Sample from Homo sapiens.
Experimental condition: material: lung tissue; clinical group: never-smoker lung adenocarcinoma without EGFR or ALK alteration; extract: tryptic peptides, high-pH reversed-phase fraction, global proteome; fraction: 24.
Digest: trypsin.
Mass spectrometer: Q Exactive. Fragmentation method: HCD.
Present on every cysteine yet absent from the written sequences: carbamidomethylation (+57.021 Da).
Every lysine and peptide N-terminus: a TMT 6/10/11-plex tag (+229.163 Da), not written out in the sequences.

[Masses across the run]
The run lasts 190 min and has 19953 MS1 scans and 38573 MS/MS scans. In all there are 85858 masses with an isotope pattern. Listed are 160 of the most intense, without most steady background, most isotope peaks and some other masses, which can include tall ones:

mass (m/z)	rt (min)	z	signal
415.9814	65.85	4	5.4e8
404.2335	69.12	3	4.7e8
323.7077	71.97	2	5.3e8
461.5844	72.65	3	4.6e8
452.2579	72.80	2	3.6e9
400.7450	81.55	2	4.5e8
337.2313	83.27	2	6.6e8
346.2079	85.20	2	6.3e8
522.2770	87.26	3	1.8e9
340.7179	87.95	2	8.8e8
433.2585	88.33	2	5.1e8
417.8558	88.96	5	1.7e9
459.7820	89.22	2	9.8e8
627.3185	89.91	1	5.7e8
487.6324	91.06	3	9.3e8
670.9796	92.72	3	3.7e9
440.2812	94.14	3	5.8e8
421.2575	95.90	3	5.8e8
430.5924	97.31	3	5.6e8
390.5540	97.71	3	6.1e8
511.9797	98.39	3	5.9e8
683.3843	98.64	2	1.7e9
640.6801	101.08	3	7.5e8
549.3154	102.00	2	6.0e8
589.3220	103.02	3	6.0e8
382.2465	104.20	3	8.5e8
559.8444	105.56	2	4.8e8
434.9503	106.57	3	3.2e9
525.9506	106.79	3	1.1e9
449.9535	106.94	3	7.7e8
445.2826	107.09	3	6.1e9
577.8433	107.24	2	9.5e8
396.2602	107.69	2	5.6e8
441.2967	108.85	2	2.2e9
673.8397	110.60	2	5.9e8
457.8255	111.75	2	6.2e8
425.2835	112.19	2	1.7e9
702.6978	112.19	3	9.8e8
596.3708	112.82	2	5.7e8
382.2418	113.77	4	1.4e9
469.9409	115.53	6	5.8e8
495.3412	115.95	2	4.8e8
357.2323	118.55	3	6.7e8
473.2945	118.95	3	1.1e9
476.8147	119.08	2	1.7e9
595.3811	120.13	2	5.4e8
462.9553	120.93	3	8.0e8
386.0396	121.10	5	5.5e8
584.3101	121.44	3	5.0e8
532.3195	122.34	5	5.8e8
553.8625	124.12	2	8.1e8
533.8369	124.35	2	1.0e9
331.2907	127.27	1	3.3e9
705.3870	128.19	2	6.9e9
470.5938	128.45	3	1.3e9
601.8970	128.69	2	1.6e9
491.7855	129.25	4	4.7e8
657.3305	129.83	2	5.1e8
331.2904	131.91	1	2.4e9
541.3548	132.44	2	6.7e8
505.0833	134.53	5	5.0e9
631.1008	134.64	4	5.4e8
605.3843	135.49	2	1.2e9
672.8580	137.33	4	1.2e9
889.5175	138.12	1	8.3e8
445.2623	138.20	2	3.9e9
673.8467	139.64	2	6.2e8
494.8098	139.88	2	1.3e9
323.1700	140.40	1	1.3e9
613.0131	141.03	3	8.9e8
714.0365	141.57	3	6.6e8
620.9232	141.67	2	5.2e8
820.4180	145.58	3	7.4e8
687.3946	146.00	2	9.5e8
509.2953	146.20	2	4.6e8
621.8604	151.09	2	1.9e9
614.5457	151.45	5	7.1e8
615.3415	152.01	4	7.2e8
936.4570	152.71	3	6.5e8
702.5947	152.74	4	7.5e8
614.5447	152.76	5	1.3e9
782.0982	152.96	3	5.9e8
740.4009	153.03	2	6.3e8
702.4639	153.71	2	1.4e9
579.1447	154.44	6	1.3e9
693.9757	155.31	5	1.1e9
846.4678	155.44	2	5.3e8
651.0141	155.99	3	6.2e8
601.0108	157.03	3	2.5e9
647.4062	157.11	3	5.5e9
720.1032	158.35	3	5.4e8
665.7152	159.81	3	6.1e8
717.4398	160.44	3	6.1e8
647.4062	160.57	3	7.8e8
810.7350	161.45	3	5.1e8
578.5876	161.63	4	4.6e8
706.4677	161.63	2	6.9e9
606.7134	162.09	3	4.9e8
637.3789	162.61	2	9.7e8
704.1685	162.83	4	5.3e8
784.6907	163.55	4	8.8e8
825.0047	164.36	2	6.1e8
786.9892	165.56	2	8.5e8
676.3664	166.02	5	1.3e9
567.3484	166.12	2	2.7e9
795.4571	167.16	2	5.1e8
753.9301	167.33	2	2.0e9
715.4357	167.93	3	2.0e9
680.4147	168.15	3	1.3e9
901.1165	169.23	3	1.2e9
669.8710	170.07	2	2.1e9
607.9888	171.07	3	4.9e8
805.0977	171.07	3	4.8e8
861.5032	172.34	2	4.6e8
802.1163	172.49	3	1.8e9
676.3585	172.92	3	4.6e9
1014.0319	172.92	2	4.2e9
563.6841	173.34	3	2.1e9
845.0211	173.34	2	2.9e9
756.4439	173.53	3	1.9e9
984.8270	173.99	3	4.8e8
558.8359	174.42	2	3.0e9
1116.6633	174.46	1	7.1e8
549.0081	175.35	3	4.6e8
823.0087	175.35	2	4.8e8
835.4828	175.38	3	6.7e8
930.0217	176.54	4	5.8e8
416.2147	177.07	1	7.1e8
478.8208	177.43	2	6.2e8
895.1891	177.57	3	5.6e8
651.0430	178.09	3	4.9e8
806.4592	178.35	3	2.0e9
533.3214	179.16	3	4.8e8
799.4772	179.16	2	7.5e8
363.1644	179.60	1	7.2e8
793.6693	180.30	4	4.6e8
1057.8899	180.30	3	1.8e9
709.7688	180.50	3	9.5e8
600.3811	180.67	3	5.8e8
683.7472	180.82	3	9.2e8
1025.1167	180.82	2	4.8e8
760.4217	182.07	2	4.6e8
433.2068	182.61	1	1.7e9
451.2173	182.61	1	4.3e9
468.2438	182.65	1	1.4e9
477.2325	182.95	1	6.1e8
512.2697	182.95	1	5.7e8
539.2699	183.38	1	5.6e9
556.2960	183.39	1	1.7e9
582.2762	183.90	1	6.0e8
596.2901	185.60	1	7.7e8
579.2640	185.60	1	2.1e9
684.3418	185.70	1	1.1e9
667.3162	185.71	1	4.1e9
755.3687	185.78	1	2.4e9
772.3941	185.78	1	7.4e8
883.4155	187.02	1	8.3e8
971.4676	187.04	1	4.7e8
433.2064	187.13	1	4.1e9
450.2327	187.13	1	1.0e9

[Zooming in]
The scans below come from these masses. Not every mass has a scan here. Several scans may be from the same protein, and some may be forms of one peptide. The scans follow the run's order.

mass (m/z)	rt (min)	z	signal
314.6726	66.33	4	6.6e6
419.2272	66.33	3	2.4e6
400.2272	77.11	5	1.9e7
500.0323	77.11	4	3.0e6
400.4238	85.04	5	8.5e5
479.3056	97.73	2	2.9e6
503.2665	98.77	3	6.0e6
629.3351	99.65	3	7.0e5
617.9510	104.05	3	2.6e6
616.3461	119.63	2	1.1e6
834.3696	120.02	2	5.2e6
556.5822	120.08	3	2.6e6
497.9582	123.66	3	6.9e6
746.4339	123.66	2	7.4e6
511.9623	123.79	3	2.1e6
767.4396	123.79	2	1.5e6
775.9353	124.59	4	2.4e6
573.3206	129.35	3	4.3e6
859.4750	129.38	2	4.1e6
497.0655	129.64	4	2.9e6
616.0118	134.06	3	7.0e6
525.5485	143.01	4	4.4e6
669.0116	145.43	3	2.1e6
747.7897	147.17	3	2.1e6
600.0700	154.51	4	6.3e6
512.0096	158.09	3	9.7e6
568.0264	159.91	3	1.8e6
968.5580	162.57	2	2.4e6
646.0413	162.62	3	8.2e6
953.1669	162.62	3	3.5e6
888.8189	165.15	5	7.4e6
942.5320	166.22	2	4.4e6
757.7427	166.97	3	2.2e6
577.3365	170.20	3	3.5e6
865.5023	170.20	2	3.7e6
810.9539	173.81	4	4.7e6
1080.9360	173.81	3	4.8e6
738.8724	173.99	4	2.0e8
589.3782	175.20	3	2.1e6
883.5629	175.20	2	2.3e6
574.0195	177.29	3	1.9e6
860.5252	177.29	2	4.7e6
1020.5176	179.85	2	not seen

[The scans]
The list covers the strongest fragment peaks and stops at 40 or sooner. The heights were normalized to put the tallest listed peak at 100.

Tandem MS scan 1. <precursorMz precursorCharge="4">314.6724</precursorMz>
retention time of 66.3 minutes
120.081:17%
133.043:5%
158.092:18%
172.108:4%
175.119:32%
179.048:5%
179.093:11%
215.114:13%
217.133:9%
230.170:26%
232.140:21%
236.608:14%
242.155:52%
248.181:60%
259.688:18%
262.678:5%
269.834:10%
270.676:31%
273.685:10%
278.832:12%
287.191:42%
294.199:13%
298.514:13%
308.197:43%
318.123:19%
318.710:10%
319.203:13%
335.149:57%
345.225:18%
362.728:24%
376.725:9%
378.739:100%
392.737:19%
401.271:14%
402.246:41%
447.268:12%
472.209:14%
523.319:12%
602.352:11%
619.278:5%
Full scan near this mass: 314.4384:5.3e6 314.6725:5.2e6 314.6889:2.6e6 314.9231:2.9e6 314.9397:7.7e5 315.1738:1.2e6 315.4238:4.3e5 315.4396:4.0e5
Peak labels: 175.12 (y1) | 335.15 (y2) | 472.21 (y3) | 236.61 (y3²⁺) | 619.28 (y4) | 287.19 (b1) | 270.68 (b3²⁺) | 319.20 (b4²⁺) | 392.74 (b5²⁺) | 158.09 (y1-NH3) | 318.12 (y2-NH3) | 523.32 (b3-NH3) | 120.08 (immonium F) | 133.04 (immonium C(cam)) | 230.17 (cleaved tag)
Top candidate: GPRPFHCR
Confidence: high
Protein: Histidine-rich glycoprotein (HRG, P04196)

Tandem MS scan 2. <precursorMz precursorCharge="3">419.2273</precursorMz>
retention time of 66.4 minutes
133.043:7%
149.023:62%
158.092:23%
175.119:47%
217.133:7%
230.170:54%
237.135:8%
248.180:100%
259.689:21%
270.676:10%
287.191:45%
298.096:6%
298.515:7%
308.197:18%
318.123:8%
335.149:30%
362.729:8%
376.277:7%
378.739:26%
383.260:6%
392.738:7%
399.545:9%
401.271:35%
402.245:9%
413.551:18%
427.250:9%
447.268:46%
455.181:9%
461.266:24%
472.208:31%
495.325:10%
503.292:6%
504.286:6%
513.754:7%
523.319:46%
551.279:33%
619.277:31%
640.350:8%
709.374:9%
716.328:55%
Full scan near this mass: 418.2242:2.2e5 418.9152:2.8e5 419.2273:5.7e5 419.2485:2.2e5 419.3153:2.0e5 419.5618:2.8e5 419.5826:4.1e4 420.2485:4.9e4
The same neutral mass as scan 1, in a different charge state and at about the same time. Shared peaks include scan 1's b1, b3²⁺, b5²⁺, y1, y2, y3 and y4.
Peak labels: 175.12 (y1) | 335.15 (y2) | 472.21 (y3) | 619.28 (y4) | 716.33 (y5) | 287.19 (b1) | 270.68 (b3²⁺) | 392.74 (b5²⁺) | 461.27 (b6²⁺) | 158.09 (y1-NH3) | 318.12 (y2-NH3) | 455.18 (y3-NH3) | 523.32 (b3-NH3) | 413.55 (p-NH3³⁺) | 298.10 (internal HC) | 133.04 (immonium C(cam)) | 230.17 (cleaved tag)
Top candidate: GPRPFHCR
Confidence: high
Protein: Histidine-rich glycoprotein (HRG, P04196)

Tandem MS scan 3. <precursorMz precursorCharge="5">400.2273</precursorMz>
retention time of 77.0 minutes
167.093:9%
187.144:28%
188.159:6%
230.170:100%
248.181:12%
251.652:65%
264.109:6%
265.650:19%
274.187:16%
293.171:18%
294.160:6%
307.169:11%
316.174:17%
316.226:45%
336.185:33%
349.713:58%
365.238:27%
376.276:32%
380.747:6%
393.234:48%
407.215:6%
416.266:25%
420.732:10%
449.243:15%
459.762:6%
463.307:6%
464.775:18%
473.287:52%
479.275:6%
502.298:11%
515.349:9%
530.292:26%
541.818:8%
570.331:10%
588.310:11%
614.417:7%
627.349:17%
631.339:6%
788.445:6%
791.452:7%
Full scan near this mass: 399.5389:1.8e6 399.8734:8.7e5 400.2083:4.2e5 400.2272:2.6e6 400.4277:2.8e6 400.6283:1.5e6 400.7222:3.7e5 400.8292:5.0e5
Peak labels: 376.28 (y1) | 316.23 (y3²⁺) | 380.75 (y4²⁺) | 416.27 (y5²⁺) | 473.29 (y6²⁺) | 541.82 (y7²⁺) | 570.33 (y8²⁺) | 627.35 (y9²⁺) | 393.23 (b1) | 530.29 (b2) | 265.65 (b2²⁺) | 631.34 (b3) | 316.17 (b3²⁺) | 515.35 (y2-NH3) | 614.42 (y3-NH3) | 464.78 (y6-NH3²⁺) | 307.17 (b3-H2O²⁺) | 420.73 (b5-H2O²⁺) | 449.24 (b6-H2O²⁺) | 365.24 (a1) | 502.30 (a2) | 230.17 (cleaved tag)
Top candidate: YHTINGHNAEVRK
Confidence: high
Protein: Heterogeneous nuclear ribonucleoproteins A2/B1 (HNRNPA2B1, P22626)

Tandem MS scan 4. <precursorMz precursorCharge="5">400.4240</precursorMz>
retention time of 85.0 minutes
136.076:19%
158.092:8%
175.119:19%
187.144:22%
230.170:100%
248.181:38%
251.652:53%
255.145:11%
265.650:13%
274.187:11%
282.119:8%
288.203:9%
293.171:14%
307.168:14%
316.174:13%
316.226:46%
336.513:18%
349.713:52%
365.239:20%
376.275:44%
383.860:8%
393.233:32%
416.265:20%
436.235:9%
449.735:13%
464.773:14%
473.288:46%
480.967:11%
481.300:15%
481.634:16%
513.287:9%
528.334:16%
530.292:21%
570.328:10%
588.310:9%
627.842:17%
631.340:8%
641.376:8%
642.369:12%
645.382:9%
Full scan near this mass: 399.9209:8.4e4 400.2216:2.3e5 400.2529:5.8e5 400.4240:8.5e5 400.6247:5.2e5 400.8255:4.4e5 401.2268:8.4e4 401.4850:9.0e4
Against scan 3, the neutral mass is about 0.98 Da heavier. Shared peaks include that scan's b2²⁺, b3, b3²⁺, y1, y3²⁺, y5²⁺, y6²⁺ and y8²⁺. Shifted by that mass, divided by the ion's charge: that scan's y9²⁺ to 627.84.
Peak labels: 376.28 (y1) | 316.23 (y3²⁺) | 416.27 (y5²⁺) | 473.29 (y6²⁺) | 570.33 (y8²⁺) | 627.84 (y9²⁺) | 393.23 (b1) | 530.29 (b2) | 265.65 (b2²⁺) | 631.34 (b3) | 316.17 (b3²⁺) | 464.77 (y6-NH3²⁺) | 307.17 (b3-H2O²⁺) | 449.74 (b6-H2O²⁺) | 365.24 (a1) | 136.08 (immonium Y) | 230.17 (cleaved tag)
Top candidate: YHTIN[Deamidated]GHNAEVRK
Confidence: high
Protein: Heterogeneous nuclear ribonucleoproteins A2/B1 (HNRNPA2B1, P22626)

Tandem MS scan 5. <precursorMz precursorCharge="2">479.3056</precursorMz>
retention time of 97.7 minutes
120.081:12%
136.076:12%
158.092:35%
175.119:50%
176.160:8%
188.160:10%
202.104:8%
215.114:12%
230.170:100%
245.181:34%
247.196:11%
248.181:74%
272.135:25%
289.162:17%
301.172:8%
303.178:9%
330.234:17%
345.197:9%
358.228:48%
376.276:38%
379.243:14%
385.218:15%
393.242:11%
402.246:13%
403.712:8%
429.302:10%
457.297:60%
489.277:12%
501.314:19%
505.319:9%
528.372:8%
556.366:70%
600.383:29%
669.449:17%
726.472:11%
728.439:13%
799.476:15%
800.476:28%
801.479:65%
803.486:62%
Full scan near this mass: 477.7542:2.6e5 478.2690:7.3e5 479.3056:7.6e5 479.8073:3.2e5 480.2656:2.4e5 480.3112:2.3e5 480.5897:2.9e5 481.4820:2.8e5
Peak labels: 175.12 (y1) | 289.16 (y3) | 402.25 (y4) | 501.31 (y5) | 600.38 (y6) | 358.23 (b1) | 457.30 (b2) | 556.37 (b3) | 669.45 (b4) | 726.47 (b5) | 158.09 (y1-NH3) | 215.11 (y2-NH3) | 272.14 (y3-NH3) | 385.22 (y4-NH3) | 330.23 (a1) | 429.30 (a2) | 528.37 (a3) | 230.17 (cleaved tag)
Top candidate: QVVIGGR
Confidence: high
Protein: Structural maintenance of chromosomes protein 2 (SMC2, O95347)

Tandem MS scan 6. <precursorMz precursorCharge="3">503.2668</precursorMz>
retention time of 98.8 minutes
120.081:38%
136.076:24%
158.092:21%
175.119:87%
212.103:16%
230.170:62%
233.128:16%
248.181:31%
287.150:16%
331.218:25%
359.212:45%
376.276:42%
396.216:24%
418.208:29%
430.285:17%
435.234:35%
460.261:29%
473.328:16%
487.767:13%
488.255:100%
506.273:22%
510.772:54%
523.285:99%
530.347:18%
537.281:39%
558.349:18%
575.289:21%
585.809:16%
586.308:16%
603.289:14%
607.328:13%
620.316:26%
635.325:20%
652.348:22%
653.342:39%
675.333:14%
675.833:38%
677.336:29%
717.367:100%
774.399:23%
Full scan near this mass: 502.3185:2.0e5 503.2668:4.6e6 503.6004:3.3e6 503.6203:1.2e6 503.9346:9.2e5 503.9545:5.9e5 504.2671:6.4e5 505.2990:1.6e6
Peak labels: 175.12 (y1) | 435.23 (y3) | 506.27 (y4) | 620.32 (y5) | 717.37 (y6) | 510.77 (y8²⁺) | 575.29 (y9²⁺) | 359.21 (b1) | 488.26 (b2) | 635.33 (b3) | 396.22 (b4²⁺) | 537.28 (b7²⁺) | 585.81 (b8²⁺) | 158.09 (y1-NH3) | 418.21 (y3-NH3) | 603.29 (y5-NH3) | 774.40 (b4-NH3) | 331.22 (a1) | 460.26 (a2) | 607.33 (a3) | 212.10 (internal PN) | 120.08 (immonium F) | 136.08 (immonium Y) | 230.17 (cleaved tag) | 586.31 (b8²⁺ isotope)
Top candidate: EEFRPNAPYR
Confidence: high
Protein: 4-aminobutyrate aminotransferase, mitochondrial (ABAT, P80404)

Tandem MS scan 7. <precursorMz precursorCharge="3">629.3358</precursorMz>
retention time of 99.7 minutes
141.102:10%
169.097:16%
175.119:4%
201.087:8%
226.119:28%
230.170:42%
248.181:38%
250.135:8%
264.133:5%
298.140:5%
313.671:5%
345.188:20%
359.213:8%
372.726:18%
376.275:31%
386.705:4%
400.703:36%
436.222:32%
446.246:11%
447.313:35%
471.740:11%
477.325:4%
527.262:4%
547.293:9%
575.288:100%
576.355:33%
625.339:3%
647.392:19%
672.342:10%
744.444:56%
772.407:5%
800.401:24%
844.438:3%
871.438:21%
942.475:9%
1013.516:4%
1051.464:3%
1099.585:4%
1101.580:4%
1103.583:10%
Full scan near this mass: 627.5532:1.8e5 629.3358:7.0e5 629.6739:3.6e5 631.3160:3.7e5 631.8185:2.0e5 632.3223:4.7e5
Peak labels: 376.28 (y1) | 447.31 (y2) | 576.36 (y3) | 647.39 (y4) | 744.44 (y5) | 372.73 (y5²⁺) | 359.21 (b1) | 446.25 (b2) | 575.29 (b3) | 672.34 (b4) | 800.40 (b5) | 871.44 (b6) | 942.48 (b7) | 1013.52 (b8) | 547.29 (a3) | 772.41 (a5) | 141.10 (internal PA-CO) | 169.10 (internal PA) | 201.09 (internal AE) | 226.12 (internal PQ) | 298.14 (internal AEP) | 230.17 (cleaved tag)
Top candidate: ESEPQAAAEPAEAK
Confidence: high
Protein: Brain acid soluble protein 1 (BASP1, P80723)

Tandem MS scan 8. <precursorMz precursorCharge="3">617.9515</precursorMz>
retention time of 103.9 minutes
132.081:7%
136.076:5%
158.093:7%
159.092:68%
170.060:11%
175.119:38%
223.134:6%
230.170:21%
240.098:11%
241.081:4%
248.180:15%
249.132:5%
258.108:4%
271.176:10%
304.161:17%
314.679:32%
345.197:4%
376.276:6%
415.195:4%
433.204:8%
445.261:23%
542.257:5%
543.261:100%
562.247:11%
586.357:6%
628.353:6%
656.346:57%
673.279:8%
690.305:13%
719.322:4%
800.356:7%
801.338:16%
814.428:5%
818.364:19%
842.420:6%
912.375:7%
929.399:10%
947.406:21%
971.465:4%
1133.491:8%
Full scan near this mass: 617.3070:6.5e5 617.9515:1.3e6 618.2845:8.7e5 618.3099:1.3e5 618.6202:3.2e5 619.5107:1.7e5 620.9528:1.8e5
Peak labels: none made
Top candidate: no reliable match

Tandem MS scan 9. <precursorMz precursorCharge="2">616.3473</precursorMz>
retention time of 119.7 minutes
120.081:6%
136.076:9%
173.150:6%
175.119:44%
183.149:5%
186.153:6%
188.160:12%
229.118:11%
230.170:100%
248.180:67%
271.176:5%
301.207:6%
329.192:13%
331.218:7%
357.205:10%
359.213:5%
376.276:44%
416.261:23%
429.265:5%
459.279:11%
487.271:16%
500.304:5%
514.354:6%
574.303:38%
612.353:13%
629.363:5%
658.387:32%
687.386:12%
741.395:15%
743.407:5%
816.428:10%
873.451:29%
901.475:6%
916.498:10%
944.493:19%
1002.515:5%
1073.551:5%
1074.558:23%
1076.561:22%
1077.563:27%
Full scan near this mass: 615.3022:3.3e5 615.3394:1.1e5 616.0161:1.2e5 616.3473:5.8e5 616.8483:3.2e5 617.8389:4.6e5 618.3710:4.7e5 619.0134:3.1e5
Peak labels: 175.12 (y1) | 416.26 (y4) | 658.39 (y6) | 901.48 (y8) | 331.22 (b1) | 459.28 (b2) | 574.30 (b3) | 687.39 (b4) | 816.43 (b5) | 873.45 (b6) | 944.49 (b7) | 271.18 (y2-NH3) | 916.50 (a7) | 230.17 (cleaved tag)
Top candidate: TQDLEGALR
Confidence: high
Protein: Leucine zipper putative tumor suppressor 1 (LZTS1, Q9Y250)

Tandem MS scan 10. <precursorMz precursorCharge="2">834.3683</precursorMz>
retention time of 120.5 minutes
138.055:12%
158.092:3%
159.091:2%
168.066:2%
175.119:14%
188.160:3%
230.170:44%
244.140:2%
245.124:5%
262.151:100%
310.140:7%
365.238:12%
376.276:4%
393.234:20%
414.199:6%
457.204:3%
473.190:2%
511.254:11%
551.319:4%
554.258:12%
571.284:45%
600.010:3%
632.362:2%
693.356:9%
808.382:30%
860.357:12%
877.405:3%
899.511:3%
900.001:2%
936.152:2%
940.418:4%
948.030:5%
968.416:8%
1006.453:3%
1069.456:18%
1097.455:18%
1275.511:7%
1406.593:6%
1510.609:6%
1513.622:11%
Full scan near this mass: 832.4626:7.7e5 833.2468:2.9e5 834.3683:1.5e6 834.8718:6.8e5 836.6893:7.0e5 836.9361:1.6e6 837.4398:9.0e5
Peak labels: 175.12 (y1) | 262.15 (y2) | 571.28 (y5) | 860.36 (y7) | 1275.51 (y10) | 393.23 (b1) | 693.36 (b3) | 808.38 (b4) | 968.42 (b5) | 1097.46 (b6) | 1406.59 (b9) | 158.09 (y1-NH3) | 244.14 (y2-H2O) | 245.12 (y2-NH3) | 457.20 (y4-NH3) | 554.26 (y5-NH3) | 365.24 (a1) | 551.32 (a2) | 940.42 (a5) | 1069.46 (a6) | 310.14 (internal PPD) | 159.09 (immonium W) | 230.17 (cleaved tag)
Top candidate: YWNDCEPPDSR
Confidence: high
Protein: Histidine-rich glycoprotein (HRG, P04196)

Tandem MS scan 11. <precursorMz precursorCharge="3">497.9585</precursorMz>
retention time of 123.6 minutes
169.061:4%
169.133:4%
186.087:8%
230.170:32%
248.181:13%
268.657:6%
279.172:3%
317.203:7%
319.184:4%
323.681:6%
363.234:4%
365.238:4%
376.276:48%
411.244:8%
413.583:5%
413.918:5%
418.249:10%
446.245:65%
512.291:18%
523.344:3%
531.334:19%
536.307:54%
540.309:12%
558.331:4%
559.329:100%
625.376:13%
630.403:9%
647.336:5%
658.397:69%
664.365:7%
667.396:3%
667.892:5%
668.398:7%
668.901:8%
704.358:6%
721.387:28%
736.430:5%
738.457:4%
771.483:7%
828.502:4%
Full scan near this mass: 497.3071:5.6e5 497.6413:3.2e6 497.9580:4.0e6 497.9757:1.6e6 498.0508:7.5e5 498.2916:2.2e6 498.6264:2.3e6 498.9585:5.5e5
Peak labels: 376.28 (y1) | 536.31 (y2) | 268.66 (y2²⁺) | 664.37 (y3) | 721.39 (y4) | 317.20 (b1) | 446.25 (b2) | 559.33 (b3) | 658.40 (b4) | 771.48 (b5) | 828.50 (b6) | 647.34 (y3-NH3) | 704.36 (y4-NH3) | 418.25 (a2) | 531.33 (a3) | 630.40 (a4) | 186.09 (internal GQ) | 230.17 (cleaved tag)
Top candidate: SEIVIGQCK
Confidence: high
Protein: Histidine-rich glycoprotein (HRG, P04196)

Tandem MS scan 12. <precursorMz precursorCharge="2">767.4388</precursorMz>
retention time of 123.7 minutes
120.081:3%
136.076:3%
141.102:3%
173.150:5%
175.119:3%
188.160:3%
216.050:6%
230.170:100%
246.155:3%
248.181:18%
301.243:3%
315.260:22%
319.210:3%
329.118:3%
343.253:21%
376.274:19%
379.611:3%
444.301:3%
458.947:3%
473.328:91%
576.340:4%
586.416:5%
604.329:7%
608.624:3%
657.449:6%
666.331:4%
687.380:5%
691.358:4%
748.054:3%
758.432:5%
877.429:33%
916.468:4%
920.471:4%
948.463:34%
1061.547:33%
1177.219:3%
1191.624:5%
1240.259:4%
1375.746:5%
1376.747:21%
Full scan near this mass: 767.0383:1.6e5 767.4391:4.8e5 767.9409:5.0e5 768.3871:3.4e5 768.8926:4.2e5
Peak labels: 376.27 (y1) | 473.33 (y2) | 586.42 (y3) | 657.45 (y4) | 1191.62 (y9) | 343.25 (b1) | 444.30 (b2) | 604.33 (b3) | 691.36 (b4) | 877.43 (b6) | 948.46 (b7) | 1061.55 (b8) | 315.26 (a1) | 576.34 (a3) | 920.47 (a7) | 758.43 (p-H2O²⁺) | 230.17 (cleaved tag)
Top candidate: ITCSGEALPK
Confidence: high
Protein: Immunoglobulin lambda variable 3-16 (IGLV3-16, A0A075B6K0)

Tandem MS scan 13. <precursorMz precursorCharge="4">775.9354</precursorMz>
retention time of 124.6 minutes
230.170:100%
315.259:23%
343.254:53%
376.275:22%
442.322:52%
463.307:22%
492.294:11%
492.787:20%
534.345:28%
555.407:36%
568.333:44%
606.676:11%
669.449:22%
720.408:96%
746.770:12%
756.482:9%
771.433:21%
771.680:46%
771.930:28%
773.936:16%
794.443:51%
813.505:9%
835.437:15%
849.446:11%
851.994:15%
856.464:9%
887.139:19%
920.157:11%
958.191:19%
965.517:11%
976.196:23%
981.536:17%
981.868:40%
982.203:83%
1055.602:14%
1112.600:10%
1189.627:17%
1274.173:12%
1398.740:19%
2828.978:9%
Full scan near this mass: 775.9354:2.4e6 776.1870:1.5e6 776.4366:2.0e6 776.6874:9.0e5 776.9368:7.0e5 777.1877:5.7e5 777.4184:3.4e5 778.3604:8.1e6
Peak labels: 376.28 (y1) | 463.31 (y2) | 534.35 (y3) | 720.41 (y5) | 835.44 (y6) | 1189.63 (y10) | 851.99 (y12²⁺) | 568.33 (y12³⁺) | 606.68 (y13³⁺) | 849.45 (y21³⁺) | 887.14 (y22³⁺) | 920.16 (y23³⁺) | 343.25 (b1) | 442.32 (b2) | 555.41 (b3) | 669.45 (b4) | 756.48 (b5) | 813.51 (b6) | 1055.60 (b9) | 1398.74 (b12) | 794.44 (b19³⁺) | 856.46 (b21³⁺) | 965.52 (y14-NH3²⁺) | 315.26 (a1) | 771.43 (p-H2O⁴⁺) | 771.68 (p-NH3⁴⁺) | 230.17 (cleaved tag) | 771.93 (p-NH3⁴⁺ isotope)
Top candidate: LVINSGNGAVEDRKPSGLN[Deamidated]GEASK
Confidence: high
Protein: CD44 antigen (CD44, P16070)

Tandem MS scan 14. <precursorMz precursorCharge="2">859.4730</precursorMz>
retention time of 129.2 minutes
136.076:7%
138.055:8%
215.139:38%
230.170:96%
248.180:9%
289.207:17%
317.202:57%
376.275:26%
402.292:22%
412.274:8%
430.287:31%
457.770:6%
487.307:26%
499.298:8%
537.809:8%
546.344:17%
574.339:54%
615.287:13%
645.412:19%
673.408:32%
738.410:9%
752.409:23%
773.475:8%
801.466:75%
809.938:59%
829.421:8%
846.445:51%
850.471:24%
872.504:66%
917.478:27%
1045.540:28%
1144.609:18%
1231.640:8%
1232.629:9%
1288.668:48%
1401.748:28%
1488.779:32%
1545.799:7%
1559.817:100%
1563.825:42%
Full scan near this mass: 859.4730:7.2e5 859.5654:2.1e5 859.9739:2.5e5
Peak labels: 215.14 (y2) | 499.30 (y5) | 846.45 (y8) | 917.48 (y9) | 1045.54 (y10) | 1144.61 (y11) | 1231.64 (y12) | 1288.67 (y13) | 1401.75 (y14) | 317.20 (b1) | 430.29 (b2) | 487.31 (b3) | 574.34 (b4) | 673.41 (b5) | 801.47 (b6) | 872.50 (b7) | 752.41 (b13²⁺) | 829.42 (y8-NH3) | 412.27 (b2-H2O) | 289.21 (a1) | 402.29 (a2) | 546.34 (a4) | 645.41 (a5) | 773.48 (a6) | 850.47 (p-H2O²⁺) | 136.08 (immonium Y) | 230.17 (cleaved tag)
Top candidate: SLGSVQAPSYGARPV
Confidence: high
Protein: Keratin, type I cytoskeletal 18 (KRT18, P05783) (or a close relative)

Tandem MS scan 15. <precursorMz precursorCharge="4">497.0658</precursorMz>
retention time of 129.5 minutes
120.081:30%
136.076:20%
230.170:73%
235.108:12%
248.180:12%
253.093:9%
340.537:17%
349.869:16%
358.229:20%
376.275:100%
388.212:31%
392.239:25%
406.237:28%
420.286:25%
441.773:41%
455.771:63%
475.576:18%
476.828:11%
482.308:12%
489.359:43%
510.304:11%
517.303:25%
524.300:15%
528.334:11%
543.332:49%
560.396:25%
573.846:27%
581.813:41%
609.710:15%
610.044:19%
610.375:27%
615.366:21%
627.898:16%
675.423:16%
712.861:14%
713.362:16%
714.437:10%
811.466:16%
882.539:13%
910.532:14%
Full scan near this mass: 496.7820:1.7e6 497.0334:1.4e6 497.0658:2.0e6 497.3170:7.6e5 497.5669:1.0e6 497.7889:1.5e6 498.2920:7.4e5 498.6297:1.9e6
Peak labels: 376.28 (y1) | 420.29 (y5²⁺) | 476.83 (y6²⁺) | 358.23 (b1) | 528.33 (b3) | 615.37 (b4) | 714.44 (b5) | 517.30 (b7²⁺) | 573.85 (b8²⁺) | 627.90 (y8-NH3²⁺) | 136.08 (immonium Y) | 230.17 (cleaved tag)
Top candidate: QIGSVYRLPPLRK
Confidence: high
Protein: Histidine-rich glycoprotein (HRG, P04196)

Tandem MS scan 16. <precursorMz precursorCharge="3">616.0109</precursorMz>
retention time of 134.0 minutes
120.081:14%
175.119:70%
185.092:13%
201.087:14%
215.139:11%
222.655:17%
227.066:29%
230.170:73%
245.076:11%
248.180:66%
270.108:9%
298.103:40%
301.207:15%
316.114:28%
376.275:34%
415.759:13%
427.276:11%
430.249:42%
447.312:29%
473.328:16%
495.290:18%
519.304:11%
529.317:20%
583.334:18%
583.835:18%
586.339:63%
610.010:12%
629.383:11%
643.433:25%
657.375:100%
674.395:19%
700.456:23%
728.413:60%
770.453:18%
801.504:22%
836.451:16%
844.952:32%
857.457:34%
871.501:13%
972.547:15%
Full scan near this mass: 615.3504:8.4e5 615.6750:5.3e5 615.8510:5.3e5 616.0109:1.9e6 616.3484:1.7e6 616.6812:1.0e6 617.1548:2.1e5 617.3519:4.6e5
Peak labels: 175.12 (y1) | 222.66 (y3²⁺) | 674.40 (y5) | 495.29 (y8²⁺) | 301.21 (b1) | 430.25 (b2) | 529.32 (b3) | 586.34 (b4) | 657.38 (b5) | 728.41 (b6) | 857.46 (b7) | 836.45 (b14²⁺) | 427.28 (y3-NH3) | 770.45 (y6-NH3) | 871.50 (y7-NH3) | 972.55 (y8-NH3) | 629.38 (a5) | 610.01 (p-H2O³⁺) | 201.09 (internal AE) | 215.14 (internal TL) | 230.17 (cleaved tag)
Top candidate: AEVGAAETTLTELRR
Confidence: high
Protein: Keratin, type I cytoskeletal 18 (KRT18, P05783) (or a close relative)

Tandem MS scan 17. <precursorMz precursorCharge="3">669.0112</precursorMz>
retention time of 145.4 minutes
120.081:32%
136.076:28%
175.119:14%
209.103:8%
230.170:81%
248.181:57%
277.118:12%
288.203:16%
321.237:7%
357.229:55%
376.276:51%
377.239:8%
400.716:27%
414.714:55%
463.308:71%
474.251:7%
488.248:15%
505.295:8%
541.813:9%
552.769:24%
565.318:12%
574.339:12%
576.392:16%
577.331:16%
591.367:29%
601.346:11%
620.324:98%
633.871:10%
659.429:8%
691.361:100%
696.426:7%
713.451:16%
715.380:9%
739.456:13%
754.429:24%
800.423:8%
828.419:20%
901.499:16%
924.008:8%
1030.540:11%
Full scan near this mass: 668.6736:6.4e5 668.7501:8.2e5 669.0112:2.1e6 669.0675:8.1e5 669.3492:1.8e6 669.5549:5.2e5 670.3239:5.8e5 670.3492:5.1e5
Peak labels: 376.28 (y1) | 463.31 (y2) | 591.37 (y3) | 754.43 (y4) | 901.50 (y5) | 1030.54 (y6) | 377.24 (b1) | 505.30 (b2) | 620.32 (b3) | 691.36 (b4) | 828.42 (b5) | 414.71 (b5²⁺) | 488.25 (b6²⁺) | 552.77 (b7²⁺) | 574.34 (y3-NH3) | 800.42 (a5) | 209.10 (internal AH) | 277.12 (internal FE) | 120.08 (immonium F) | 136.08 (immonium Y) | 230.17 (cleaved tag)
Top candidate: FQDAHFEFYQSK
Confidence: high
Protein: Probable ATP-dependent RNA helicase DDX60 (DDX60, Q8IY21)

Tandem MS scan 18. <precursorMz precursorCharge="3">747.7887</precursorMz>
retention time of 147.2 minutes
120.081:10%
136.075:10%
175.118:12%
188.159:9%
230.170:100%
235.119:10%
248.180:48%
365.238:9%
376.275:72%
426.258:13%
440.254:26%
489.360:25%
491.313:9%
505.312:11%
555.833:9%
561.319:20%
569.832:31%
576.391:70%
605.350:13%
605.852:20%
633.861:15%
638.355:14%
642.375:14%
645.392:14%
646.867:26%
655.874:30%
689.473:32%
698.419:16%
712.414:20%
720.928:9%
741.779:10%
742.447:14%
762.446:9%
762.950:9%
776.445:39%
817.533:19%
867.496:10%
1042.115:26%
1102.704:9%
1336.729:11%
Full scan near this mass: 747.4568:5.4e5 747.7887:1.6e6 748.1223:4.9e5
Peak labels: 376.28 (y1) | 489.36 (y2) | 576.39 (y3) | 689.47 (y4) | 817.53 (y5) | 1102.70 (y8) | 505.31 (b6²⁺) | 569.83 (b7²⁺) | 605.35 (b8²⁺) | 655.87 (b9²⁺) | 712.41 (b10²⁺) | 776.45 (b11²⁺) | 645.39 (b3-NH3) | 742.45 (b4-NH3) | 440.25 (b5-NH3²⁺) | 561.32 (b7-NH3²⁺) | 646.87 (b9-H2O²⁺) | 867.50 (b13-H2O²⁺) | 365.24 (a1) | 741.78 (p-NH3³⁺) | 235.12 (internal PH) | 136.08 (immonium Y) | 230.17 (cleaved tag) | 605.85 (b8²⁺ isotope)
Top candidate: YLRPHLEATLQLSLK picked at isotope +1
Confidence: high
Protein: Importin-5 (IPO5, O00410)

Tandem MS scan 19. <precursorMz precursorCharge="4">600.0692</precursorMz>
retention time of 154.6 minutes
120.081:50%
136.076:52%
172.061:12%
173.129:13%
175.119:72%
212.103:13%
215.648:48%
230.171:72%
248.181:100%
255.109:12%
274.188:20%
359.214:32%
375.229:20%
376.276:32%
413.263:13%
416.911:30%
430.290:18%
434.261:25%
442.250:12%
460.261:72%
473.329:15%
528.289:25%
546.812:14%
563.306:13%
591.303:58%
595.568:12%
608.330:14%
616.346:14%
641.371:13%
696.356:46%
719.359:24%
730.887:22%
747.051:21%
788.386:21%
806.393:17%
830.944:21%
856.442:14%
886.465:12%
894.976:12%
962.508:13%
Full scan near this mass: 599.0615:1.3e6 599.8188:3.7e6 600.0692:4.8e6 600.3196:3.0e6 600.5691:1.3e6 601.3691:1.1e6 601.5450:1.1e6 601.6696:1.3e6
Peak labels: 175.12 (y1) | 274.19 (y2) | 430.29 (y3) | 215.65 (y3²⁺) | 546.81 (y9²⁺) | 416.91 (y10³⁺) | 359.21 (b1) | 460.26 (b2) | 591.30 (b3) | 719.36 (b4) | 806.39 (b5) | 413.26 (y3-NH3) | 528.29 (y4-NH3) | 641.37 (y5-NH3) | 962.51 (y8-NH3) | 616.35 (y10-NH3²⁺) | 730.89 (y12-NH3²⁺) | 830.94 (y14-NH3²⁺) | 894.98 (y15-NH3²⁺) | 442.25 (b2-H2O) | 788.39 (b5-H2O) | 563.31 (a3) | 595.57 (p-NH3⁴⁺) | 136.08 (immonium Y) | 230.17 (cleaved tag)
Top candidate: ETMQSLNDRLASYLDRVR picked at isotope +1
Confidence: high
Protein: Keratin, type I cytoskeletal 18 (KRT18, P05783) (or a close relative)

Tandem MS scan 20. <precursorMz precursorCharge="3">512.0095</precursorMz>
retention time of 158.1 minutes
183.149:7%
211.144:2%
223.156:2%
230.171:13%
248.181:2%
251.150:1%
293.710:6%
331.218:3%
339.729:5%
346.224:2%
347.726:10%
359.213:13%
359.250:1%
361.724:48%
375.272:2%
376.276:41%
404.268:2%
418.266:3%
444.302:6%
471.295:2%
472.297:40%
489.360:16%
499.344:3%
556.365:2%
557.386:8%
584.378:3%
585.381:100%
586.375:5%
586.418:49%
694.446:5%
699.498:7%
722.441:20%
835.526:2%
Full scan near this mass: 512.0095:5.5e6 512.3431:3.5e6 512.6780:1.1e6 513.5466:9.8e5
Peak labels: 376.28 (y1) | 489.36 (y2) | 586.42 (y3) | 293.71 (y3²⁺) | 699.50 (y4) | 359.21 (b1) | 472.30 (b2) | 585.38 (b3) | 722.44 (b4) | 361.72 (b4²⁺) | 835.53 (b5) | 418.27 (b5²⁺) | 359.25 (y1-NH3) | 331.22 (a1) | 444.30 (a2) | 557.39 (a3) | 694.45 (a4) | 183.15 (internal LP-CO) | 211.14 (internal LP) | 223.16 (internal IH-CO) | 251.15 (internal IH) | 230.17 (cleaved tag)
Top candidate: ELIHLLPIK
Confidence: high
Protein: Nucleolar complex protein 3 homolog (NOC3L, Q8WTT2)

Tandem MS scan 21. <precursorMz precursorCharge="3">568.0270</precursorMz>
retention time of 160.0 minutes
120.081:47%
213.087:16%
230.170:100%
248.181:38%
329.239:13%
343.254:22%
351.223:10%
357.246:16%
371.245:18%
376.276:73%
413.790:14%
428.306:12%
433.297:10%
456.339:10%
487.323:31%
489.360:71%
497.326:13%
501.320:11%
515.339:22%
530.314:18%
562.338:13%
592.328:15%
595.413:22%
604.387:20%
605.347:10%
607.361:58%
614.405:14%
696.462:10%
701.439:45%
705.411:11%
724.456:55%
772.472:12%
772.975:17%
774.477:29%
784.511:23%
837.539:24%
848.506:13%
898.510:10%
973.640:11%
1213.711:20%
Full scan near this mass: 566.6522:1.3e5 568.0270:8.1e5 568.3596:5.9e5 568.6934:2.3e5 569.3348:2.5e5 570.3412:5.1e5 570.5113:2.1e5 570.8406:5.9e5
Peak labels: 376.28 (y1) | 489.36 (y2) | 604.39 (y3) | 701.44 (y4) | 351.22 (y4²⁺) | 848.51 (y5) | 343.25 (b1) | 456.34 (b2) | 371.25 (b4²⁺) | 501.32 (b6²⁺) | 1213.71 (b8) | 607.36 (b8²⁺) | 595.41 (b3-NH3) | 724.46 (b4-NH3) | 837.54 (b5-NH3) | 213.09 (internal PD) | 120.08 (immonium F) | 230.17 (cleaved tag)
Top candidate: IIREIFPDIK
Confidence: high
Protein: DNA-binding protein RFX5 (RFX5, P48382)

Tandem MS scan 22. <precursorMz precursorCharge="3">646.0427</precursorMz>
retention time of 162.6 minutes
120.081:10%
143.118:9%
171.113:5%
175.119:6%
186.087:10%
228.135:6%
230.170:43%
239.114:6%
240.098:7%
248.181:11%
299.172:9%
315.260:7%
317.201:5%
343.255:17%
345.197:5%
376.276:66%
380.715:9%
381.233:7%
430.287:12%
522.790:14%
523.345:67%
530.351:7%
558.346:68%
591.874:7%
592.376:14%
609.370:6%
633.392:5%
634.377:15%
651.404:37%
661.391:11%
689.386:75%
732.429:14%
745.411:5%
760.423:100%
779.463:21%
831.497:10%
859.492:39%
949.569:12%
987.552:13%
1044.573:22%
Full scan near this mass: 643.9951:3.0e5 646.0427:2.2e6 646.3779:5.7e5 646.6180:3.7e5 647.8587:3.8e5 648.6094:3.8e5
Peak labels: 376.28 (y1) | 523.35 (y2) | 651.40 (y3) | 779.46 (y4) | 949.57 (y6) | 343.26 (b1) | 430.29 (b2) | 558.35 (b3) | 689.39 (b4) | 760.42 (b5) | 859.49 (b6) | 987.55 (b7) | 1044.57 (b8) | 633.39 (y3-H2O) | 634.38 (y3-NH3) | 745.41 (y11-NH3²⁺) | 315.26 (a1) | 530.35 (a3) | 661.39 (a4) | 732.43 (a5) | 831.50 (a6) | 143.12 (internal AV-CO) | 171.11 (internal AV) | 186.09 (internal QG) | 228.14 (internal VQ) | 299.17 (internal AVQ) | 120.08 (immonium F) | 230.17 (cleaved tag)
Top candidate: LSQMAVQGLQQFK
Confidence: high
Protein: Translocation protein SEC63 homolog (SEC63, Q9UGP8)

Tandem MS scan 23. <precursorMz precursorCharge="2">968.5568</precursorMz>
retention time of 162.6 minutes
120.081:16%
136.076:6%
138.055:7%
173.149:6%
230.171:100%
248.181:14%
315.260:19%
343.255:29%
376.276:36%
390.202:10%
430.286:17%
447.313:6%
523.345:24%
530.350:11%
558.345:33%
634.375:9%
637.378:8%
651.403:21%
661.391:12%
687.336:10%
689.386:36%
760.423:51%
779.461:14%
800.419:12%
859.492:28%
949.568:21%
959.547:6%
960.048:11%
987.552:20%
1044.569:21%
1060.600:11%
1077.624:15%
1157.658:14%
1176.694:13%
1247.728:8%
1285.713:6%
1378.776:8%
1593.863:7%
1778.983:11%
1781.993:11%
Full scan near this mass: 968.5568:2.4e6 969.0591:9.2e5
The same neutral mass as scan 22, at another charge and at about the same time. The peaks in common include that scan's b6, b7, b8, y1, y2, y3, y4 and y6.
Peak labels: 376.28 (y1) | 523.35 (y2) | 651.40 (y3) | 779.46 (y4) | 949.57 (y6) | 1077.62 (y7) | 1176.69 (y8) | 1247.73 (y9) | 1378.78 (y10) | 1593.86 (y12) | 343.26 (b1) | 430.29 (b2) | 558.35 (b3) | 689.39 (b4) | 760.42 (b5) | 859.49 (b6) | 987.55 (b7) | 1044.57 (b8) | 1157.66 (b9) | 1285.71 (b10) | 634.38 (y3-NH3) | 1060.60 (y7-NH3) | 315.26 (a1) | 530.35 (a3) | 661.39 (a4) | 959.55 (p-H2O²⁺) | 960.05 (p-NH3²⁺) | 120.08 (immonium F) | 230.17 (cleaved tag)
Top candidate: LSQMAVQGLQQFK
Confidence: high
Protein: Translocation protein SEC63 homolog (SEC63, Q9UGP8)

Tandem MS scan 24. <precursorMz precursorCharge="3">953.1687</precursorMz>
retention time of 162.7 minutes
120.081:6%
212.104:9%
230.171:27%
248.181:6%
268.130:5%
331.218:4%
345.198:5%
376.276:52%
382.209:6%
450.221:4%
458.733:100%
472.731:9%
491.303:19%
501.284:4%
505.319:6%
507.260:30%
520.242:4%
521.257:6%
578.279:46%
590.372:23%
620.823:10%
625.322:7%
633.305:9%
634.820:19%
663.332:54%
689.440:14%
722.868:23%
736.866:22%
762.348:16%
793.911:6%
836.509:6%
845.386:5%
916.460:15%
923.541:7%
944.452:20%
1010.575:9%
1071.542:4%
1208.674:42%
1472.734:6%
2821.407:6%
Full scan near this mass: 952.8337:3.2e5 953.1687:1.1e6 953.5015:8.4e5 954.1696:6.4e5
Peak labels: 376.28 (y1) | 491.30 (y2) | 590.37 (y3) | 689.44 (y4) | 836.51 (y5) | 923.54 (y6) | 1010.58 (y7) | 1208.67 (y9) | 345.20 (b1) | 633.31 (b4) | 762.35 (b5) | 845.39 (b6-CH4SO) | 944.45 (b7-CH4SO) | 382.21 (internal PNLG) | 520.24 (internal PTSSF) | 120.08 (immonium F) | 230.17 (cleaved tag)
Top candidate: DSSNEM[Oxidation]VPNLGFIPTSSFVVDK
Confidence: fairly high
Protein: Probable ATP-dependent RNA helicase DDX60 (DDX60, Q8IY21)

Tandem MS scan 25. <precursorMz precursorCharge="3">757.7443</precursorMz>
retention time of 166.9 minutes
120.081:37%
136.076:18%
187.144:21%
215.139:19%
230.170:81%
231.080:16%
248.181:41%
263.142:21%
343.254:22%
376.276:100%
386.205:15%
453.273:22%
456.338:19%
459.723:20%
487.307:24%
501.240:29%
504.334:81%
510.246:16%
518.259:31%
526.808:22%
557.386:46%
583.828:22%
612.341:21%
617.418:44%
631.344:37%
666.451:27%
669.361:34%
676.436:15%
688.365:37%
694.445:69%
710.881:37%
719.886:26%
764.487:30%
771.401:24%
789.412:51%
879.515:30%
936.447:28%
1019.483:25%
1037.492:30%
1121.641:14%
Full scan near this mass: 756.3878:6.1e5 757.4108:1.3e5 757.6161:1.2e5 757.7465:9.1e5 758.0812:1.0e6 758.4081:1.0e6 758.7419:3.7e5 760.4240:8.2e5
Peak labels: 376.28 (y1) | 504.33 (y2) | 617.42 (y3) | 764.49 (y4) | 879.52 (y5) | 1121.64 (y7) | 518.26 (b2) | 631.34 (b3) | 688.37 (b4) | 789.41 (b5) | 936.45 (b6) | 1037.49 (b7) | 487.31 (y2-NH3) | 771.40 (b5-H2O) | 1019.48 (b7-H2O) | 187.14 (internal TI-CO) | 215.14 (internal TI) | 120.08 (immonium F) | 230.17 (cleaved tag)
Top candidate: QCIGTM[Oxidation]TIEIDFLQK
Confidence: high
Protein: Vesicle-fusing ATPase (NSF, P46459)

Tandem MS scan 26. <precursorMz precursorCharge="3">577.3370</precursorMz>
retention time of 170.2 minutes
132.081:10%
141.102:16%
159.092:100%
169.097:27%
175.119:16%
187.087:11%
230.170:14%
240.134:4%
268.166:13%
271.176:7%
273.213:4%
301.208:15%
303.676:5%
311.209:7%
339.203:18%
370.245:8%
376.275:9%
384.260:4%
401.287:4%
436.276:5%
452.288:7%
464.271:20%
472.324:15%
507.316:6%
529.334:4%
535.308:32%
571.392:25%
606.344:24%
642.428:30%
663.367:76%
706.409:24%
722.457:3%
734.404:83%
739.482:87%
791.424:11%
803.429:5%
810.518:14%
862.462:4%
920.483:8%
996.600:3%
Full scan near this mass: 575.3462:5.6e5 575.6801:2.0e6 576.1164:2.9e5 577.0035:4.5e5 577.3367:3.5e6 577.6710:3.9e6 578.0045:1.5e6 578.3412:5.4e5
Peak labels: 175.12 (y1) | 401.29 (y3) | 472.32 (y4) | 571.39 (y5) | 642.43 (y6) | 739.48 (y7) | 370.25 (y7²⁺) | 810.52 (y8) | 996.60 (y9) | 301.21 (b1) | 464.27 (b2) | 535.31 (b3) | 606.34 (b4) | 663.37 (b5) | 734.40 (b6) | 920.48 (b7) | 271.18 (y2-NH3) | 384.26 (y3-NH3) | 722.46 (y7-NH3) | 273.21 (a1) | 436.28 (a2) | 507.32 (a3) | 706.41 (a6) | 141.10 (internal AP-CO) | 169.10 (internal AP) | 240.13 (internal APA) | 268.17 (internal PAV) | 339.20 (internal APAV) | 452.29 (internal PAVAL) | 159.09 (immonium W) | 230.17 (cleaved tag)
Top candidate: AYAAGAWAPAVALLR
Confidence: high
Protein: Prolyl 3-hydroxylase 3 (P3H3, Q8IVL6)

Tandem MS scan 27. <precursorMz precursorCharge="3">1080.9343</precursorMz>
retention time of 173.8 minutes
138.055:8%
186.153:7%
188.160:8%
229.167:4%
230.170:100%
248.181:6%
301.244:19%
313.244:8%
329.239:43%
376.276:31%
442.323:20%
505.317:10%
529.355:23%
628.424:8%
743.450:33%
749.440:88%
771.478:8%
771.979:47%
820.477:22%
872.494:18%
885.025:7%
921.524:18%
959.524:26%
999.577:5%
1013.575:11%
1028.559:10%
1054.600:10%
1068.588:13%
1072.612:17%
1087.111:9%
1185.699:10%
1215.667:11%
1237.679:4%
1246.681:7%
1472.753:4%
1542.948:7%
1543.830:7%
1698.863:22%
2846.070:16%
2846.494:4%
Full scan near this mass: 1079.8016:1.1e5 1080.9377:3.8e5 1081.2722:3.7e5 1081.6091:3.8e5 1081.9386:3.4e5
Peak labels: 376.28 (y1) | 505.32 (y2) | 749.44 (y4) | 820.48 (y5) | 921.52 (y6) | 1068.59 (y7) | 1215.67 (y8) | 1472.75 (y10) | 1698.86 (y12) | 1028.56 (y13²⁺) | 329.24 (b1) | 442.32 (b2) | 529.36 (b3) | 628.42 (b4) | 743.45 (b5) | 872.49 (b6) | 959.52 (b7) | 1072.61 (b8) | 1185.70 (b9) | 1542.95 (b10) | 771.98 (b10²⁺) | 885.03 (b12²⁺) | 1013.58 (b14²⁺) | 1087.11 (b15²⁺) | 1246.68 (b18²⁺) | 1054.60 (b8-H2O) | 1237.68 (b18-H2O²⁺) | 301.24 (a1) | 230.17 (cleaved tag)
Top candidate: VLSVDESIIKPEQEFFTAPFEK
Confidence: high
Protein: Anoctamin-6 (ANO6, Q4KMQ2)

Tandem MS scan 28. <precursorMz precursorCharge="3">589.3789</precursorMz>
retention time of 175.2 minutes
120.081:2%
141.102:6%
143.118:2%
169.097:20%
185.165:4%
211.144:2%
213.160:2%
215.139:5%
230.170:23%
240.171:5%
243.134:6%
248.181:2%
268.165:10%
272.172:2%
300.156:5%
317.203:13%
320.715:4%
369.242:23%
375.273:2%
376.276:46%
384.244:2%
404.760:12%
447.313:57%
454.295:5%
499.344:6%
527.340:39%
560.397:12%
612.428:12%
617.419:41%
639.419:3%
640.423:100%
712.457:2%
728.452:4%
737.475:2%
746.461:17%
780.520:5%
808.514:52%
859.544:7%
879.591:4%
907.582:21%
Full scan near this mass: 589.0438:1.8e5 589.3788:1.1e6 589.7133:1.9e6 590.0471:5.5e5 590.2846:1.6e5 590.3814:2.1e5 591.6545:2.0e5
Peak labels: 376.28 (y1) | 447.31 (y2) | 560.40 (y3) | 617.42 (y4) | 746.46 (y5) | 859.54 (y6) | 317.20 (b1) | 527.34 (b3) | 640.42 (b4) | 737.48 (b5) | 808.51 (b6) | 907.58 (b7) | 728.45 (y5-H2O) | 499.34 (a3) | 612.43 (a4) | 780.52 (a6) | 879.59 (a7) | 141.10 (internal PA-CO) | 169.10 (internal PA) | 185.17 (internal VL-CO) | 211.14 (internal PL) | 213.16 (internal VL) | 215.14 (internal LE-CO) | 243.13 (internal LE) | 268.17 (internal PAV) | 300.16 (internal LEG) | 230.17 (cleaved tag)
Top candidate: SPLLPAVLEGLAK
Confidence: high
Protein: Nucleolar complex protein 3 homolog (NOC3L, Q8WTT2)

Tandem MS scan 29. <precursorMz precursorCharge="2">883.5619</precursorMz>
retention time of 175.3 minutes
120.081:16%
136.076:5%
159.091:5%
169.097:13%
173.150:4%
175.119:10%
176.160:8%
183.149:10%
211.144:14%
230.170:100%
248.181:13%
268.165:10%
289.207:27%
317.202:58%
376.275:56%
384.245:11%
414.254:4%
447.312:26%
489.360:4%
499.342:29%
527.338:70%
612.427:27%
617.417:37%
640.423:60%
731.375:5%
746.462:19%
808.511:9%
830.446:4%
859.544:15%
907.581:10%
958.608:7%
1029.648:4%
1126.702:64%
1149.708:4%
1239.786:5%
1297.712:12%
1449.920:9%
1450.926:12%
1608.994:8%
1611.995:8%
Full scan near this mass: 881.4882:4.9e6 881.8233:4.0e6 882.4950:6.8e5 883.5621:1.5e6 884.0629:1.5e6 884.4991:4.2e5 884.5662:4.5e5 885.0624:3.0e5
The same neutral mass as scan 28, in a different charge state and at about the same time. Shared peaks include scan 28's b4, b6, b7, y1, y2, y4, y5 and y6.
Peak labels: 376.28 (y1) | 447.31 (y2) | 617.42 (y4) | 746.46 (y5) | 859.54 (y6) | 958.61 (y7) | 1029.65 (y8) | 1126.70 (y9) | 1239.79 (y10) | 1449.92 (y12) | 317.20 (b1) | 414.25 (b2) | 527.34 (b3) | 640.42 (b4) | 808.51 (b6) | 907.58 (b7) | 1149.71 (b9) | 289.21 (a1) | 499.34 (a3) | 612.43 (a4) | 169.10 (internal PA) | 183.15 (internal PL-CO) | 211.14 (internal PL) | 268.17 (internal PAV) | 230.17 (cleaved tag) | 1450.93 (y12 isotope)
Top candidate: SPLLPAVLEGLAK
Confidence: high
Protein: Nucleolar complex protein 3 homolog (NOC3L, Q8WTT2)

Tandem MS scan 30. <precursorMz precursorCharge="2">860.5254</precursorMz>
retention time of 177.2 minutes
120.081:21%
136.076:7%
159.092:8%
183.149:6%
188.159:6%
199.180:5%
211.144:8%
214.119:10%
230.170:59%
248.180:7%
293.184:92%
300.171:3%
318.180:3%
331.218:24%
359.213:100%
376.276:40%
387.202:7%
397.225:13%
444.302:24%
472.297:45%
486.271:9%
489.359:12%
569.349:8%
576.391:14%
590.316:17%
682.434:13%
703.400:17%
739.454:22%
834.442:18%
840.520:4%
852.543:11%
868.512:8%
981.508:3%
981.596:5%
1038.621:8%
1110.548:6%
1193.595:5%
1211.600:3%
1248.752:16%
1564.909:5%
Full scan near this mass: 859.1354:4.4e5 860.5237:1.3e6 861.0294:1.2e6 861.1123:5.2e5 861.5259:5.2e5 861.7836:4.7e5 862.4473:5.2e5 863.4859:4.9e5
Peak labels: 376.28 (y1) | 489.36 (y2) | 576.39 (y3) | 739.45 (y4) | 852.54 (y5) | 1038.62 (y6) | 1248.75 (y8) | 359.21 (b1) | 472.30 (b2) | 569.35 (b3) | 682.43 (b4) | 868.51 (b5) | 981.60 (b6) | 331.22 (a1) | 444.30 (a2) | 840.52 (a5) | 183.15 (internal IP-CO) | 211.14 (internal IP) | 300.17 (internal LW) | 397.23 (internal PLW) | 136.08 (immonium Y) | 159.09 (immonium W) | 230.17 (cleaved tag)
Top candidate: EIPLWIYSLK
Confidence: high
Protein: Volume-regulated anion channel subunit LRRC8A (LRRC8A, Q8IWT6)

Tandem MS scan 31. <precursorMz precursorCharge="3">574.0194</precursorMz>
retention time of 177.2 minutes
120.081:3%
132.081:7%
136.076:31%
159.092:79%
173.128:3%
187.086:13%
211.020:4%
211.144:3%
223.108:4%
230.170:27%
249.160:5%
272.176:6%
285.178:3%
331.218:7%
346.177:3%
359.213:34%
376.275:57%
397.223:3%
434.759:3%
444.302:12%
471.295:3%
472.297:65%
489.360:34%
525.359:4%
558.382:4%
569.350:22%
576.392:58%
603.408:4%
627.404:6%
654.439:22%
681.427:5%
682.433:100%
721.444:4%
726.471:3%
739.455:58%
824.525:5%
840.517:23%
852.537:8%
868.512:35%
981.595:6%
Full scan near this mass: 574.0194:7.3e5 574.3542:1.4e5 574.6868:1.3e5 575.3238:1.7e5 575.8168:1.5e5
Same neutral mass as scan 30, at another charge and at about the same time. Shared peaks include scan 30's b4, b5, b6, y1, y2, y3, y4 and y5.
Peak labels: 376.28 (y1) | 489.36 (y2) | 576.39 (y3) | 739.46 (y4) | 852.54 (y5) | 681.43 (y9²⁺) | 359.21 (b1) | 472.30 (b2) | 569.35 (b3) | 682.43 (b4) | 868.51 (b5) | 981.60 (b6) | 558.38 (y3-H2O) | 721.44 (y4-H2O) | 331.22 (a1) | 444.30 (a2) | 654.44 (a4) | 840.52 (a5) | 211.14 (internal IP) | 397.22 (internal PLW) | 136.08 (immonium Y) | 159.09 (immonium W) | 230.17 (cleaved tag)
Top candidate: EIPLWIYSLK
Confidence: high
Protein: Volume-regulated anion channel subunit LRRC8A (LRRC8A, Q8IWT6)

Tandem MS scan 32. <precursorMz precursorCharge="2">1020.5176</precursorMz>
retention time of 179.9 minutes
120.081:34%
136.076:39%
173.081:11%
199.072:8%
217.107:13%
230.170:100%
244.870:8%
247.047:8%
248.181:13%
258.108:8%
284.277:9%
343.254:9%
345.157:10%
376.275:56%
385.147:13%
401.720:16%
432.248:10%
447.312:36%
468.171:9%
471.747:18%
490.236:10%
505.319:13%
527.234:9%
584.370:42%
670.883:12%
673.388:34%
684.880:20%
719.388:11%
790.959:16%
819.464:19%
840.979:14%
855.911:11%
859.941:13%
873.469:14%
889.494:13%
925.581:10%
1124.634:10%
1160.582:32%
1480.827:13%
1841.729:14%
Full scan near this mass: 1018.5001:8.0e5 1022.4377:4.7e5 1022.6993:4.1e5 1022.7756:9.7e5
Peak labels: none made
Top candidate: unknown

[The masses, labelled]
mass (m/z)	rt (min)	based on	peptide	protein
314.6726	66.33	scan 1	GPRPFHCR	HRG
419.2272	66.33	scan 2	GPRPFHCR	HRG
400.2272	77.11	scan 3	YHTINGHNAEVRK	HNRNPA2B1
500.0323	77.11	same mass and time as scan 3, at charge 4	YHTINGHNAEVRK	HNRNPA2B1
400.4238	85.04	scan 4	YHTIN[Deamidated]GHNAEVRK	HNRNPA2B1
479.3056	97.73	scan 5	QVVIGGR	SMC2
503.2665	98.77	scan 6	EEFRPNAPYR	ABAT
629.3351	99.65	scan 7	ESEPQAAAEPAEAK	BASP1
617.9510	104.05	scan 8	not assigned	-
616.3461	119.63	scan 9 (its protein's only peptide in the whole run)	TQDLEGALR	LZTS1 (rests on one peptide)
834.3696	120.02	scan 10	YWNDCEPPDSR	HRG
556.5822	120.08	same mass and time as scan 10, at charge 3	YWNDCEPPDSR	HRG
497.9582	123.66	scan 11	SEIVIGQCK	HRG
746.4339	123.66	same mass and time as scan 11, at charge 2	SEIVIGQCK	HRG
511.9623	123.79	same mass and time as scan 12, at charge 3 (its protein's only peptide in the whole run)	ITCSGEALPK	IGLV3-16 (rests on one peptide)
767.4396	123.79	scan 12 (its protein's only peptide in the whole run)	ITCSGEALPK	IGLV3-16 (rests on one peptide)
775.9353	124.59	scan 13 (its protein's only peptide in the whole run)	LVINSGNGAVEDRKPSGLN[Deamidated]GEASK	CD44 (rests on one peptide)
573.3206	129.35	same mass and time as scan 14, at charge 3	SLGSVQAPSYGARPV	KRT18 (or a close relative)
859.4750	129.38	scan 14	SLGSVQAPSYGARPV	KRT18 (or a close relative)
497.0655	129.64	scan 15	QIGSVYRLPPLRK	HRG
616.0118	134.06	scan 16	AEVGAAETTLTELRR	KRT18 (or a close relative)
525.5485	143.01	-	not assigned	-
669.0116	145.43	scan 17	FQDAHFEFYQSK	DDX60
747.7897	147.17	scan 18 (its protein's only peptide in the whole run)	YLRPHLEATLQLSLK picked at isotope +1	IPO5 (rests on one peptide)
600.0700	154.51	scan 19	ETMQSLNDRLASYLDRVR picked at isotope +1	KRT18 (or a close relative)
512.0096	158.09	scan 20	ELIHLLPIK	NOC3L
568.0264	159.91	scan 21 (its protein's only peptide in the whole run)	IIREIFPDIK	RFX5 (rests on one peptide)
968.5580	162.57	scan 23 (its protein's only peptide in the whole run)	LSQMAVQGLQQFK	SEC63 (rests on one peptide)
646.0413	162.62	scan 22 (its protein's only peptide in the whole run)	LSQMAVQGLQQFK	SEC63 (rests on one peptide)
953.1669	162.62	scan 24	DSSNEM[Oxidation]VPNLGFIPTSSFVVDK	DDX60
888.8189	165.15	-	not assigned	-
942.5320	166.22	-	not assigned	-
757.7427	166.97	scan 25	QCIGTM[Oxidation]TIEIDFLQK	NSF
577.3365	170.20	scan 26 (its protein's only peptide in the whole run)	AYAAGAWAPAVALLR	P3H3 (rests on one peptide)
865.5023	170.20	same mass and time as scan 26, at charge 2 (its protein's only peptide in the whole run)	AYAAGAWAPAVALLR	P3H3 (rests on one peptide)
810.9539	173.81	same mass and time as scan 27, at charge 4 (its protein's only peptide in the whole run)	VLSVDESIIKPEQEFFTAPFEK	ANO6 (rests on one peptide)
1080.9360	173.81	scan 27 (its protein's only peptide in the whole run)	VLSVDESIIKPEQEFFTAPFEK	ANO6 (rests on one peptide)
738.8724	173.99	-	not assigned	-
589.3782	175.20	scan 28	SPLLPAVLEGLAK	NOC3L
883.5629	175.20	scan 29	SPLLPAVLEGLAK	NOC3L
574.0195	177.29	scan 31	EIPLWIYSLK	LRRC8A
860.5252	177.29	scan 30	EIPLWIYSLK	LRRC8A
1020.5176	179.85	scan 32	not assigned	-

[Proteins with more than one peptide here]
- Scans 1, 2, 10, 11 and 15: 4 peptides of Histidine-rich glycoprotein (HRG, P04196). These scans cover residues 85-95, 98-106 and 446-466 of its 525 residues.
- Scans 14, 16 and 19: 3 peptides of Keratin, type I cytoskeletal 18 (KRT18, P05783). These scans cover residues 15-29, 82-99 and 287-301 of its 430 residues.
- Scans 17 and 24: 2 peptides of Probable ATP-dependent RNA helicase DDX60 (DDX60, Q8IY21). These scans cover residues 447-468 and 1500-1511 of its 1712 residues.
- Scans 20, 28 and 29: 2 peptides of Nucleolar complex protein 3 homolog (NOC3L, Q8WTT2). These scans cover residues 148-156 and 512-524 of its 800 residues.